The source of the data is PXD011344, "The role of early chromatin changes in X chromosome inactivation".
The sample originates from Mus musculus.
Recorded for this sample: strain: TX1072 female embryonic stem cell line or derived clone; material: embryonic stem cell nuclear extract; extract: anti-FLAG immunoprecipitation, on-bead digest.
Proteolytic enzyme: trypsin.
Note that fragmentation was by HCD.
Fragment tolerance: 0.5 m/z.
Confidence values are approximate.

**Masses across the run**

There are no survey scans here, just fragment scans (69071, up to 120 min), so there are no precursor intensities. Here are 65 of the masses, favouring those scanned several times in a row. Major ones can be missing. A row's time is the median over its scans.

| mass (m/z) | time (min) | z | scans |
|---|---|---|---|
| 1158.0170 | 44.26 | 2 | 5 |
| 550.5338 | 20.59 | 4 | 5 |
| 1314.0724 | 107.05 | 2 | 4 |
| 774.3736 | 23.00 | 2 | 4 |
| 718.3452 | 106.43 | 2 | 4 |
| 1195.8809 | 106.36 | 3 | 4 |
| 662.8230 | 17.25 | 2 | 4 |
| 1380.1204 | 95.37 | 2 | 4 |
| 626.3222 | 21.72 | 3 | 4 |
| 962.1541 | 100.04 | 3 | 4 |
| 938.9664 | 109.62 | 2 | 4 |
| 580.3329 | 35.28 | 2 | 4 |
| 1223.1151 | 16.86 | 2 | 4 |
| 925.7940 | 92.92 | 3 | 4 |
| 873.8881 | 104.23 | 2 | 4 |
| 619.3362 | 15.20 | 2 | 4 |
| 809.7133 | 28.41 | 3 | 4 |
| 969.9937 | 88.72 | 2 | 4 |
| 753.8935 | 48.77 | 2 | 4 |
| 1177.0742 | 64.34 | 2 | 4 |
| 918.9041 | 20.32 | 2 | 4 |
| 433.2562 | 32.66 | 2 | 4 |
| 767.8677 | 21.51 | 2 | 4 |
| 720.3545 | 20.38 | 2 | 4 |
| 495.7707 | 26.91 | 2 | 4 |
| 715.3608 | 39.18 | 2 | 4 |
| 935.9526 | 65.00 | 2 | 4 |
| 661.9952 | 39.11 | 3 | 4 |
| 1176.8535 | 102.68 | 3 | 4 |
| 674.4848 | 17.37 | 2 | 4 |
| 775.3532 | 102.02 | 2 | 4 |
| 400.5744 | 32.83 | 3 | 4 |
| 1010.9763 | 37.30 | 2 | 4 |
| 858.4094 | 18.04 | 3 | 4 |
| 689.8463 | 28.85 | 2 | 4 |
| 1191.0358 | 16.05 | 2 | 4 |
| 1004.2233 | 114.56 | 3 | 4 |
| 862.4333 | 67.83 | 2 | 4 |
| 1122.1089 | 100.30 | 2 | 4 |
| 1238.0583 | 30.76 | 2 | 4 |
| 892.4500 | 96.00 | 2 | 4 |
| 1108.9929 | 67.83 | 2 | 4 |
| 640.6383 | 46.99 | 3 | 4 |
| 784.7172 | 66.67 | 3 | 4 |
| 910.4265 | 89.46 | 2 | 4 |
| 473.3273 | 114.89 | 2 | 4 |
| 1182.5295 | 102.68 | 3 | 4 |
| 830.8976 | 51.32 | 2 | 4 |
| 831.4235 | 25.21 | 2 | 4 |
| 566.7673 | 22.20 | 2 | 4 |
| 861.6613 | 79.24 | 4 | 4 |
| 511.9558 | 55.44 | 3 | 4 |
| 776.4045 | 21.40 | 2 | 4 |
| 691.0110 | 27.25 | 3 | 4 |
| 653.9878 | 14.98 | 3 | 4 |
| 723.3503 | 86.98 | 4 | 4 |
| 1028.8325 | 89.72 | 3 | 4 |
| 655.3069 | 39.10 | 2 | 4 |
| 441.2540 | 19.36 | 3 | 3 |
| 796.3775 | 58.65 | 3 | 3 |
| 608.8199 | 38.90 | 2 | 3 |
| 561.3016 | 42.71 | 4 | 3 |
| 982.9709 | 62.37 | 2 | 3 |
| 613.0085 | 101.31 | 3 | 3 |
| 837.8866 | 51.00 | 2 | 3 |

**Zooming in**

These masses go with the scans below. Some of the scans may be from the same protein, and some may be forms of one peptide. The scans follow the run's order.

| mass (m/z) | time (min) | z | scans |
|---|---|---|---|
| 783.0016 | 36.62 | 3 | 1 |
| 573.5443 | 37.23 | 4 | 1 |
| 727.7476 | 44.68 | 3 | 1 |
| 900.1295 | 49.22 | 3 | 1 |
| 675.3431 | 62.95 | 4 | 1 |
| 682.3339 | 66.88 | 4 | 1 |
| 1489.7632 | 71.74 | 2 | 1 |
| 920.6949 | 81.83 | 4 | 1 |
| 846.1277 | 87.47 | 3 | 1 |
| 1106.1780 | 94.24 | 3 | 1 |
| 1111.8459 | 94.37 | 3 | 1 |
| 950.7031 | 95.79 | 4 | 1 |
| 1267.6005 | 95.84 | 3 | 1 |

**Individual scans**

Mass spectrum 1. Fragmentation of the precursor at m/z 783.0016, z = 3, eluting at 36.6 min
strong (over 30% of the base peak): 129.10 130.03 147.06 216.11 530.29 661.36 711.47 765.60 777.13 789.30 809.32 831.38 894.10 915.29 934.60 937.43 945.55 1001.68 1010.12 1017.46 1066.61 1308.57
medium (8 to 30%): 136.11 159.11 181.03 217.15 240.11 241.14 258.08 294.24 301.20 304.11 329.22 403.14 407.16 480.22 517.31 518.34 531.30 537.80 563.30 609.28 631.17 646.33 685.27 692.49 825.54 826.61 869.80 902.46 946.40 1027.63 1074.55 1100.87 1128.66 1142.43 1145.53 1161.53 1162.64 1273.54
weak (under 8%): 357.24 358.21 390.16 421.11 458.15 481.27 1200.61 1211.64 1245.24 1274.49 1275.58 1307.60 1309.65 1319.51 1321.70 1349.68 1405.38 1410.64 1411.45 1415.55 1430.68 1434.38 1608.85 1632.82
Shortlist:
#1 SQLECHSDQNMHQAEEWFK | confident
Peaks accounted for:
129.10  y1-H2O
147.06  y1
159.11  imm W
216.11  b2
294.24  y2
301.20  a3
329.22  b3
458.15  b4
480.22  y3
537.80  y8²⁺
609.28  y4
685.27  b17³⁺
711.47  y17³⁺
777.13  precursor-H2O³⁺
809.32  y6
825.54  y13²⁺
869.80  b15²⁺
894.10  y14²⁺
934.60  b16²⁺
937.43  y7
945.55  y15²⁺
1010.12  y16²⁺
1027.63  b17²⁺
1066.61  y17²⁺
1074.55  y8
1100.87  b18²⁺
1142.43  b10
1273.54  b11
1274.49  b11 M+1
1319.51  y10
1410.64  b12
1411.45  b12 M+1
1430.68  y11-NH3

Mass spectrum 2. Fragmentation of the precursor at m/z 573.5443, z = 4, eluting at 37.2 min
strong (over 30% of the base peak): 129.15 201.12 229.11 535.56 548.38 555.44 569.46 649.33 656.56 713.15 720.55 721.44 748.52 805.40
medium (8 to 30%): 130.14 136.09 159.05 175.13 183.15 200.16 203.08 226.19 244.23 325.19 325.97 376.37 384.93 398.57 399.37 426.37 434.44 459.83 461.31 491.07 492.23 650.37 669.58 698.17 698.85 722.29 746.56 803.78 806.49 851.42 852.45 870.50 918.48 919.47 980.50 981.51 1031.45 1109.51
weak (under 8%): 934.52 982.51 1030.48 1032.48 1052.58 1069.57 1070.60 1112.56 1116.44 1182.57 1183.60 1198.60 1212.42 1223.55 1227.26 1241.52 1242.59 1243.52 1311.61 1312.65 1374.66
Shortlist:
#1 KAPKEELASDLEEMATSSAKR | confident
Peaks accounted for:
175.13  y1
183.15  b2-NH3
200.16  b2
325.19  y6²⁺
426.37  y8²⁺
434.44  b8²⁺
461.31  y4
535.56  b10²⁺
548.38  y5
555.44  y10²⁺
649.33  y6
650.37  y6 M+1
656.56  b12²⁺
669.58  y12²⁺
698.17  y19³⁺
713.15  y13²⁺
720.55  y7
748.52  y14²⁺
805.40  y15²⁺
851.42  y8
852.45  y8 M+1
980.50  y9
981.51  y9 M+1
1052.58  b10-NH3
1069.57  b10
1070.60  b10 M+1
1109.51  y10
1182.57  b11
1183.60  b11 M+1
1311.61  b12

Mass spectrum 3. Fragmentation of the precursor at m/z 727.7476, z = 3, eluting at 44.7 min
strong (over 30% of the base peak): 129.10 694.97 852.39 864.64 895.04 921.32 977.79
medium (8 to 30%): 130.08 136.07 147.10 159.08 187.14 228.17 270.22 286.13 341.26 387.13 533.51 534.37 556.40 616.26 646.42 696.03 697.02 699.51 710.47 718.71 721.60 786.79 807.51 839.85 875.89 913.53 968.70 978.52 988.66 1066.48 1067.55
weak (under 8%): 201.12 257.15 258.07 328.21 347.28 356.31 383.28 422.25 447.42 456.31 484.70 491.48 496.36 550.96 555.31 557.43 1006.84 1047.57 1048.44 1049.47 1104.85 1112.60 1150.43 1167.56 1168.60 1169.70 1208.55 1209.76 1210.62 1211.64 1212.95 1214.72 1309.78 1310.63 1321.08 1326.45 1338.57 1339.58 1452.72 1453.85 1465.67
Shortlist:
#1 VKLINELNEREVQLGVAEK | confident
Peaks accounted for:
129.10  y1-H2O
147.10  y1
228.17  b2
258.07  y2-H2O
341.26  b3
347.28  y3
422.25  y8²⁺
616.26  y6
694.97  y18³⁺
710.47  b12-H2O²⁺
807.51  y14²⁺
839.85  b14²⁺
864.64  y15²⁺
921.32  y16²⁺
968.70  y17-H2O²⁺
977.79  y17²⁺
1338.57  b11
1339.58  b11 M+1

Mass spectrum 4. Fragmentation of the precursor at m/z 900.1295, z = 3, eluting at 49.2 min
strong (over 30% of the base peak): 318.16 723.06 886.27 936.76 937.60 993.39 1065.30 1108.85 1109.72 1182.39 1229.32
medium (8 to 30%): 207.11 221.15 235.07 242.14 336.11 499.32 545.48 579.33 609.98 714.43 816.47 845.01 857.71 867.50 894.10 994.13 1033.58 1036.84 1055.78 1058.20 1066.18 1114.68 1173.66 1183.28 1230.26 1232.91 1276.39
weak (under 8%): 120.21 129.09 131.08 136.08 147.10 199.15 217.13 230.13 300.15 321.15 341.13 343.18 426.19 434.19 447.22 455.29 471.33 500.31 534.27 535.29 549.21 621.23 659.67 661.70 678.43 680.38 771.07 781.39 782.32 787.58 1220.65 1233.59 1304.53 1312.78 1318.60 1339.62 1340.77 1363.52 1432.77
Shortlist:
#1 FSTFSGSITGPLYTHRQPSVTISSK | confident
Peaks accounted for:
129.09  y1-H2O
136.08  imm Y
147.10  y1
207.11  a2
235.07  b2
242.14  b4²⁺
318.16  b3-H2O or y6²⁺
321.15  y3
336.11  b3
434.19  y4
535.29  y5
714.43  b7
857.71  y15²⁺
886.27  y16²⁺
894.10  precursor-H2O³⁺
936.76  y17²⁺
993.39  y18²⁺
1036.84  y19²⁺
1065.30  y20²⁺
1108.85  y21²⁺
1182.39  y22²⁺
1232.91  y23²⁺
1276.39  y24²⁺
1340.77  y12

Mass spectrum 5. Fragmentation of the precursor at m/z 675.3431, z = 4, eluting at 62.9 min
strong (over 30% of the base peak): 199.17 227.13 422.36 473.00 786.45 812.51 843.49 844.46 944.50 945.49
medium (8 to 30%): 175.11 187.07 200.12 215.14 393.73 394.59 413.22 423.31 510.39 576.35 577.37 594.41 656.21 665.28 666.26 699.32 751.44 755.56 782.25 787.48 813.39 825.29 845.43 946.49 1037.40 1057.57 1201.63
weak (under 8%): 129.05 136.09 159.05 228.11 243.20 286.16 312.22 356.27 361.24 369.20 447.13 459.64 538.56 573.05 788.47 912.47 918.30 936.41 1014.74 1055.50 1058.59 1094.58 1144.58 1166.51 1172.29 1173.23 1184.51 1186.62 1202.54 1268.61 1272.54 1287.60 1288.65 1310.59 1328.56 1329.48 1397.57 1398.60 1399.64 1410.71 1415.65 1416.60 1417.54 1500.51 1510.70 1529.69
Shortlist:
#1 LLEGEETRFSTFSGSITGPLYTHR | confident
Peaks accounted for:
136.09  imm Y
175.11  y1
199.17  a2
227.13  b2
312.22  y2
356.27  b3
393.73  y6²⁺
413.22  y3 or b4
422.36  y7²⁺
473.00  y8²⁺
576.35  y4
577.37  y4 M+1
786.45  y6
787.48  y6 M+1
812.51  y15²⁺
843.49  y7
844.46  y7 M+1
944.50  y8
945.49  y8 M+1
1014.74  y18²⁺
1057.57  y9
1172.29  y21²⁺
1201.63  y11
1202.54  y11 M+1
1288.65  y12
1410.71  b12

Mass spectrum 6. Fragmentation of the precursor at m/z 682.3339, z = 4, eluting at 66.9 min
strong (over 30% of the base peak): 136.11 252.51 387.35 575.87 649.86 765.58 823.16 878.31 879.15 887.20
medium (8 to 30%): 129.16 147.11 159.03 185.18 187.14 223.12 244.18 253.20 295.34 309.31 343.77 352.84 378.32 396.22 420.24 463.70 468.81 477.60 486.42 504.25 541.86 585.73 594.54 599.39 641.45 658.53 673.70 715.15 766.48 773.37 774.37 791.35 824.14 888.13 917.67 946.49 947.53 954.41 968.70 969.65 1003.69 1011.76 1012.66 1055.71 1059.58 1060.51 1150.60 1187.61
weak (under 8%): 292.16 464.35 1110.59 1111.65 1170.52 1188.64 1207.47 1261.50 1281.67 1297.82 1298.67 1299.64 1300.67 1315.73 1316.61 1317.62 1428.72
Shortlist:
#1 HNHDLSSYQDTIQQLENELRGTK | confident
Peaks accounted for:
129.16  y1-H2O
136.11  imm Y
147.11  y1
252.51  b4²⁺
309.31  b5²⁺
352.84  b6²⁺
396.22  b7²⁺
504.25  b4
541.86  b9²⁺
594.54  y10²⁺ or b15³⁺
599.39  b10²⁺ or b5-H2O
649.86  b11²⁺
658.53  y11²⁺
715.15  y12²⁺
765.58  y13²⁺
773.37  b7-H2O
791.35  b7
823.16  y14²⁺
887.20  y15²⁺
946.49  y8
947.53  y8 M+1
954.41  b8
968.70  y16²⁺
1055.71  y18²⁺
1059.58  y9
1060.51  y9 M+1
1170.52  y10-NH3
1187.61  y10
1188.64  y10 M+1
1315.73  y11
1316.61  y11 M+1
1428.72  y12

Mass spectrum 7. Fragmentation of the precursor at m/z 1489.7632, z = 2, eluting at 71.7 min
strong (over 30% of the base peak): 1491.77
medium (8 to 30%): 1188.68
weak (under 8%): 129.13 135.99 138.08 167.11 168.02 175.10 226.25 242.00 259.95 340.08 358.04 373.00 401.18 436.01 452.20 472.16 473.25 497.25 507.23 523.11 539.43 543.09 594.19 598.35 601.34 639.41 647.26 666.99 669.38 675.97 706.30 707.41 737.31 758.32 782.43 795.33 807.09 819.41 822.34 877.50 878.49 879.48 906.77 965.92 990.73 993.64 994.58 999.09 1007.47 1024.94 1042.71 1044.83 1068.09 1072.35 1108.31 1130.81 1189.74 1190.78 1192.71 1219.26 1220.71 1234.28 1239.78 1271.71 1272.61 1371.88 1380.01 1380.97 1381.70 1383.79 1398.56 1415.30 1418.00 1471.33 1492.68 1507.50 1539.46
Shortlist: unidentified

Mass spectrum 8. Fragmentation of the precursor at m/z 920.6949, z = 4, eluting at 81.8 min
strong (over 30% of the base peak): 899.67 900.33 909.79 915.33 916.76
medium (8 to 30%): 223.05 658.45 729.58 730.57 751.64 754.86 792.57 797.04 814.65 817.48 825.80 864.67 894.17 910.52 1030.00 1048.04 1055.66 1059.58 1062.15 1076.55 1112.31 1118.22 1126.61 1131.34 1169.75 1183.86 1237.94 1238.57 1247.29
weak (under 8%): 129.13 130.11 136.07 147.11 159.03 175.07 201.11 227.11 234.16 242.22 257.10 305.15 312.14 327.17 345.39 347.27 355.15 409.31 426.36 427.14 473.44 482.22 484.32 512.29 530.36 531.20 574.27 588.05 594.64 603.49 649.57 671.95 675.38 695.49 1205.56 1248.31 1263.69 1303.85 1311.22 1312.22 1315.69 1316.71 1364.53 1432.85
Relative to scan 6, the neutral mass is about 953.44 Da heavier. Recurring here: scan 6's y1, y9, y11, y11²⁺ and y18²⁺. Moved by the same mass, divided by the ion's charge: that scan's b4²⁺ to 729.58 (b12²⁺ here), b11²⁺ to 1126.61 (b19²⁺ here).
Shortlist:
#1 (pyro)-QLSDIEERHNHDLSSYQDTIQQLENELRGTK | confident
Peaks accounted for:
129.13  y1-H2O
136.07  imm Y
147.11  y1
305.15  y3
312.14  b3
512.29  a5
530.36  y9²⁺
574.27  y5
603.49  b10²⁺
658.45  y11²⁺
671.95  b11²⁺
729.58  b12²⁺
751.64  b19³⁺
817.48  y7
825.80  y21³⁺ or b21-H2O³⁺
909.79  y23³⁺
1055.66  y18²⁺
1059.58  y9
1112.31  y19²⁺
1126.61  b19²⁺
1169.75  y20²⁺
1205.56  b10
1237.94  y21²⁺ or b21-H2O²⁺
1247.29  b21²⁺
1311.22  b22²⁺
1315.69  y11
1316.71  y11 M+1

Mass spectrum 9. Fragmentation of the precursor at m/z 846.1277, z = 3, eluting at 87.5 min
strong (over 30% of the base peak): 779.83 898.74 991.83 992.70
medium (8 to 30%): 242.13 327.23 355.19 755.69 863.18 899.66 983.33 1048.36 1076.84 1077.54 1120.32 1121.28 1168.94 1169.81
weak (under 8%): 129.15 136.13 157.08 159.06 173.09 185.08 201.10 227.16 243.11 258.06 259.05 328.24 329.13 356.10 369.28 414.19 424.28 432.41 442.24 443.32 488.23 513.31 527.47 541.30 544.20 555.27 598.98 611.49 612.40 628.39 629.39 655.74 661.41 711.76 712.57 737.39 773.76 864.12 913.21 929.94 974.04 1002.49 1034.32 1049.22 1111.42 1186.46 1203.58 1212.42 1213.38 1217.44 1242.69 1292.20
Shortlist:
#1 LSPSGIWANTSPEAQLFPVLRPR | confident
Peaks accounted for:
157.08  y1-H2O
159.06  imm W
173.09  a2
201.10  b2
424.28  b5-H2O
442.24  b5
541.30  y4
555.27  b6
598.98  y10²⁺
737.39  y6
755.69  y13²⁺
779.83  y21³⁺
863.18  y15²⁺
898.74  y16²⁺
983.33  y17-NH3²⁺
991.83  y17²⁺
1048.36  y18²⁺
1076.84  y19²⁺
1120.32  y20²⁺
1168.94  y21²⁺
1212.42  y22²⁺

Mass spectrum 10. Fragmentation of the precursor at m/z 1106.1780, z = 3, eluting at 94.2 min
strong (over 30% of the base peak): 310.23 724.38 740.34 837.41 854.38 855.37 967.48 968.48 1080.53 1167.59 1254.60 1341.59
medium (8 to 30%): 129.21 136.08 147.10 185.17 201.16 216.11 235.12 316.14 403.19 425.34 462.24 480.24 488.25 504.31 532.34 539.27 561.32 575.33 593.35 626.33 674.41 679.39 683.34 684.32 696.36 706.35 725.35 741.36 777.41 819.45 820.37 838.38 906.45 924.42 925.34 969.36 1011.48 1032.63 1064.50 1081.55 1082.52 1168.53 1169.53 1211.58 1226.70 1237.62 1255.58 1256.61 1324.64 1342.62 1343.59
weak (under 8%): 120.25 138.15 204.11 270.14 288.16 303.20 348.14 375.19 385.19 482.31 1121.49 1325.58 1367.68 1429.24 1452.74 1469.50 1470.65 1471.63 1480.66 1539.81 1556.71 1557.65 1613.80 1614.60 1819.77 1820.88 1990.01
Shortlist:
#1 LAYSSAMLSSAESSLDFSQSSSLLNGGSGGDYK | confident
Peaks accounted for:
120.25  imm F
129.21  y1-H2O
136.08  imm Y
147.10  y1
185.17  b2
270.14  y5²⁺
310.23  y2
348.14  b3
425.34  y3
482.31  y4
504.31  b5-H2O
539.27  y5
575.33  b6-H2O
593.35  b6
626.33  y6
683.34  y7
684.32  y7 M+1
696.36  a7
706.35  b7-H2O
724.38  b7
725.35  b7 M+1
740.34  y8
741.36  y8 M+1
819.45  b8-H2O
820.37  b8-H2O M+1
837.41  b8
838.38  b8 M+1
854.38  y9
855.37  y9 M+1
906.45  b9-H2O
924.42  b9
925.34  b9 M+1
967.48  y10
968.48  y10 M+1
1011.48  b10
1064.50  b11-H2O
1080.53  y11
1081.55  y11 M+1
1167.59  y12
1168.53  y12 M+1
1211.58  b12
1237.62  y13-NH3
1254.60  y13
1255.58  y13 M+1
1324.64  y14-NH3
1325.58  y14-NH3 M+1
1341.59  y14
1342.62  y14 M+1
1367.68  b14-H2O
1452.74  y15-NH3
1470.65  a15
1480.66  b15-H2O
1556.71  y16
1557.65  y16 M+1
1613.80  b16

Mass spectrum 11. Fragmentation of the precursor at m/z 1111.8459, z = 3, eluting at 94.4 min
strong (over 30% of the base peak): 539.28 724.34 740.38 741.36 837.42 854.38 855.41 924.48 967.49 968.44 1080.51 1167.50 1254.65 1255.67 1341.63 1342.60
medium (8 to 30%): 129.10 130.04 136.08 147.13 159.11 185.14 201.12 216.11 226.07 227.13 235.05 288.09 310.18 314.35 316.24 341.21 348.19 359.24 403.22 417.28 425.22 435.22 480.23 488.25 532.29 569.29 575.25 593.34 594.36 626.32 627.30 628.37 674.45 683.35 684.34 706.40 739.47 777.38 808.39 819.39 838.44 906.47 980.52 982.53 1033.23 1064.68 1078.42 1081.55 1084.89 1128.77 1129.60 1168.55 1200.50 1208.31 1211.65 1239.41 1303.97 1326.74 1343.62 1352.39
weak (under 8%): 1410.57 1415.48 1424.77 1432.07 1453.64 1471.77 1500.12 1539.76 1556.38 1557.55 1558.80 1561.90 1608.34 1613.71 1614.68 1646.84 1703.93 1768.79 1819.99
Shortlist:
#1 LAYSSAM(ox)LSSAESSLDFSQSSSLLNGGSGGDYK selected as M+1 | tentative
#2 LAYSSAM(ox)LSSAESSLDFSQSSSLLN(deam)GGSGGDYK | tentative
Either deamidation, or the instrument picked a heavier isotope.
Peaks accounted for under the best match:
129.10  y1-H2O
136.08  imm Y
147.13  y1
185.14  b2
310.18  y2
348.19  b3
417.28  b4-H2O
425.22  y3
435.22  b4
539.28  y5
593.34  b6
626.32  y6
627.30  y6 M+1
683.35  y7
684.34  y7 M+1
740.38  y8 or b7
837.42  y9-NH3
838.44  y9-NH3 M+1
854.38  y9
855.41  y9 M+1
967.49  y10
968.44  y10 M+1
1080.51  y11
1081.55  y11 M+1
1167.50  y12
1168.55  y12 M+1
1254.65  y13
1255.67  y13 M+1
1341.63  y14
1342.60  y14 M+1
1539.76  y16-NH3
1703.93  y17

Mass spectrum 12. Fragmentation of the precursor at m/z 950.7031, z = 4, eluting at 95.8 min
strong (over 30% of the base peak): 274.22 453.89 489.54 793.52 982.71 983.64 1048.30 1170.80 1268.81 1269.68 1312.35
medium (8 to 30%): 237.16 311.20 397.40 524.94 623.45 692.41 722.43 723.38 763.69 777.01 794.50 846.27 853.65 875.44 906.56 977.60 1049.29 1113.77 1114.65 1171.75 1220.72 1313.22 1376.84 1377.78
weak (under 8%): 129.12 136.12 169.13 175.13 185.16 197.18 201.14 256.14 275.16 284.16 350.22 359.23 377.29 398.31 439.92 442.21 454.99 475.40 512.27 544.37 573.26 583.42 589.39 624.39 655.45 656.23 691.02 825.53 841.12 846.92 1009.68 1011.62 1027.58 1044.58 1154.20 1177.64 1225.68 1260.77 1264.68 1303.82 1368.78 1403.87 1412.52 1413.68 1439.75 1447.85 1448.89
Shortlist:
#1 VHLDSAVALAAESPVNMMPWQGDTNNMIDRFDVR | confident
Peaks accounted for:
175.13  y1
237.16  b2
256.14  y2-H2O
274.22  y2
350.22  b3
397.40  b8²⁺
453.89  b9²⁺
489.54  b10²⁺
524.94  b11²⁺
583.42  y9²⁺
589.39  b12²⁺
623.45  b6
624.39  b6 M+1
691.02  y11²⁺
692.41  y5
722.43  b7
723.38  b7 M+1
777.01  y13²⁺
793.52  b8
794.50  b8 M+1
846.27  y21³⁺
853.65  b17²⁺
875.44  y22³⁺
906.56  b9
977.60  b10
982.71  y16²⁺
1048.30  y17²⁺
1113.77  y18²⁺
1170.80  y19²⁺
1177.64  b12
1264.68  b13
1268.81  y21²⁺
1312.35  y22²⁺
1376.84  y23²⁺

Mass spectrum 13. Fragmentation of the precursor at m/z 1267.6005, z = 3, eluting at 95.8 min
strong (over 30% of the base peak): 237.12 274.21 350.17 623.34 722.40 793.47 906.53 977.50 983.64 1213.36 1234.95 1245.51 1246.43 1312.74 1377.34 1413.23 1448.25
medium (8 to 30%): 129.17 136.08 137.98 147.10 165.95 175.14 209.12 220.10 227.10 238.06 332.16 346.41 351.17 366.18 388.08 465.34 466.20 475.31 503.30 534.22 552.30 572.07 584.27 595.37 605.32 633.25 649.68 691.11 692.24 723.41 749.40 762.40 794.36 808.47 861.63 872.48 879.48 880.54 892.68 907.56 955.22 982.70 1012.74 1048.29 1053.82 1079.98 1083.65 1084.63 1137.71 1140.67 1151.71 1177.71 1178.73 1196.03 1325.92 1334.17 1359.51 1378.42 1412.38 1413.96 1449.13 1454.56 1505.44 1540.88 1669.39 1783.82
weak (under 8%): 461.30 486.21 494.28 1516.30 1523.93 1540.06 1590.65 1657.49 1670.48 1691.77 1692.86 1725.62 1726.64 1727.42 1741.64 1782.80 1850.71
Shortlist:
#1 VHLDSAVALAAESPVNMMPWQGDTNN(deam)MIDRFDVR | doubtful
#2 VHLDSAVALAAESPVNMMPWQGDTN(deam)NMIDRFDVR | doubtful
#3 VHLDSAVALAAESPVNMMPWQ(deam)GDTNNMIDRFDVR | doubtful
#4 VHLDSAVALAAESPVN(deam)MMPWQGDTNNMIDRFDVR | doubtful
The doubt is over which residue is modified.
Peaks accounted for under the best match:
175.14  y1
209.12  a2
237.12  b2
274.21  y2
332.16  b3-H2O
350.17  b3
351.17  b3 M+1
465.34  b4
466.20  b4 M+1
534.22  b5-H2O
552.30  b5
595.37  a6
605.32  b6-H2O
623.34  b6
722.40  b7
723.41  b7 M+1
793.47  b8
794.36  b8 M+1
906.53  b9
907.56  b9 M+1
977.50  b10
1177.71  b12
1234.95  y33³⁺
1312.74  y22²⁺
1377.34  y23²⁺
1448.25  y25²⁺
1540.06  y27²⁺
1726.64  y31²⁺
1782.80  y32²⁺

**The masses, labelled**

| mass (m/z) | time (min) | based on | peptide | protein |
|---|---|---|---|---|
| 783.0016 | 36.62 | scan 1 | SQLECHSDQNMHQAEEWFK | Nefm |
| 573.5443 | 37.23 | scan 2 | KAPKEELASDLEEMATSSAKR | Nop56 |
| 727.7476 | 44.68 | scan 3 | VKLINELNEREVQLGVAEK | Rbmx2 |
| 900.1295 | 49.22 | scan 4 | FSTFSGSITGPLYTHRQPSVTISSK | Nefm |
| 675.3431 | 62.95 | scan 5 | LLEGEETRFSTFSGSITGPLYTHR | Nefm |
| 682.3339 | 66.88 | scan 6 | HNHDLSSYQDTIQQLENELRGTK | Nefm |
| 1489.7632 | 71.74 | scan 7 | unknown | - |
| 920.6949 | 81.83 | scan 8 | (pyro)-QLSDIEERHNHDLSSYQDTIQQLENELRGTK | Nefm |
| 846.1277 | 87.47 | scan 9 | LSPSGIWANTSPEAQLFPVLRPR | Trim26 |
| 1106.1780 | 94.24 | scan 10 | LAYSSAMLSSAESSLDFSQSSSLLNGGSGGDYK | Nefm |
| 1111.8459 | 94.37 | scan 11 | LAYSSAM(ox)LSSAESSLDFSQSSSLLNGGSGGDYK selected as M+1 (uncertain) | Nefm |
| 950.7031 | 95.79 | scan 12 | VHLDSAVALAAESPVNMMPWQGDTNNMIDRFDVR | Clasrp |
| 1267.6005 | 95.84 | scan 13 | VHLDSAVALAAESPVNMMPWQGDTNN(deam)MIDRFDVR (only a guess) | Clasrp, if the peptide is right |

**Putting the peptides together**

- Scans 1, 4, 5, 6, 8, 10 and 11: 6 peptides of Neurofilament medium polypeptide (Nefm, P08553). These scans cover residues 61-93, 273-291, 342-372 and 402-434 of its 848 residues.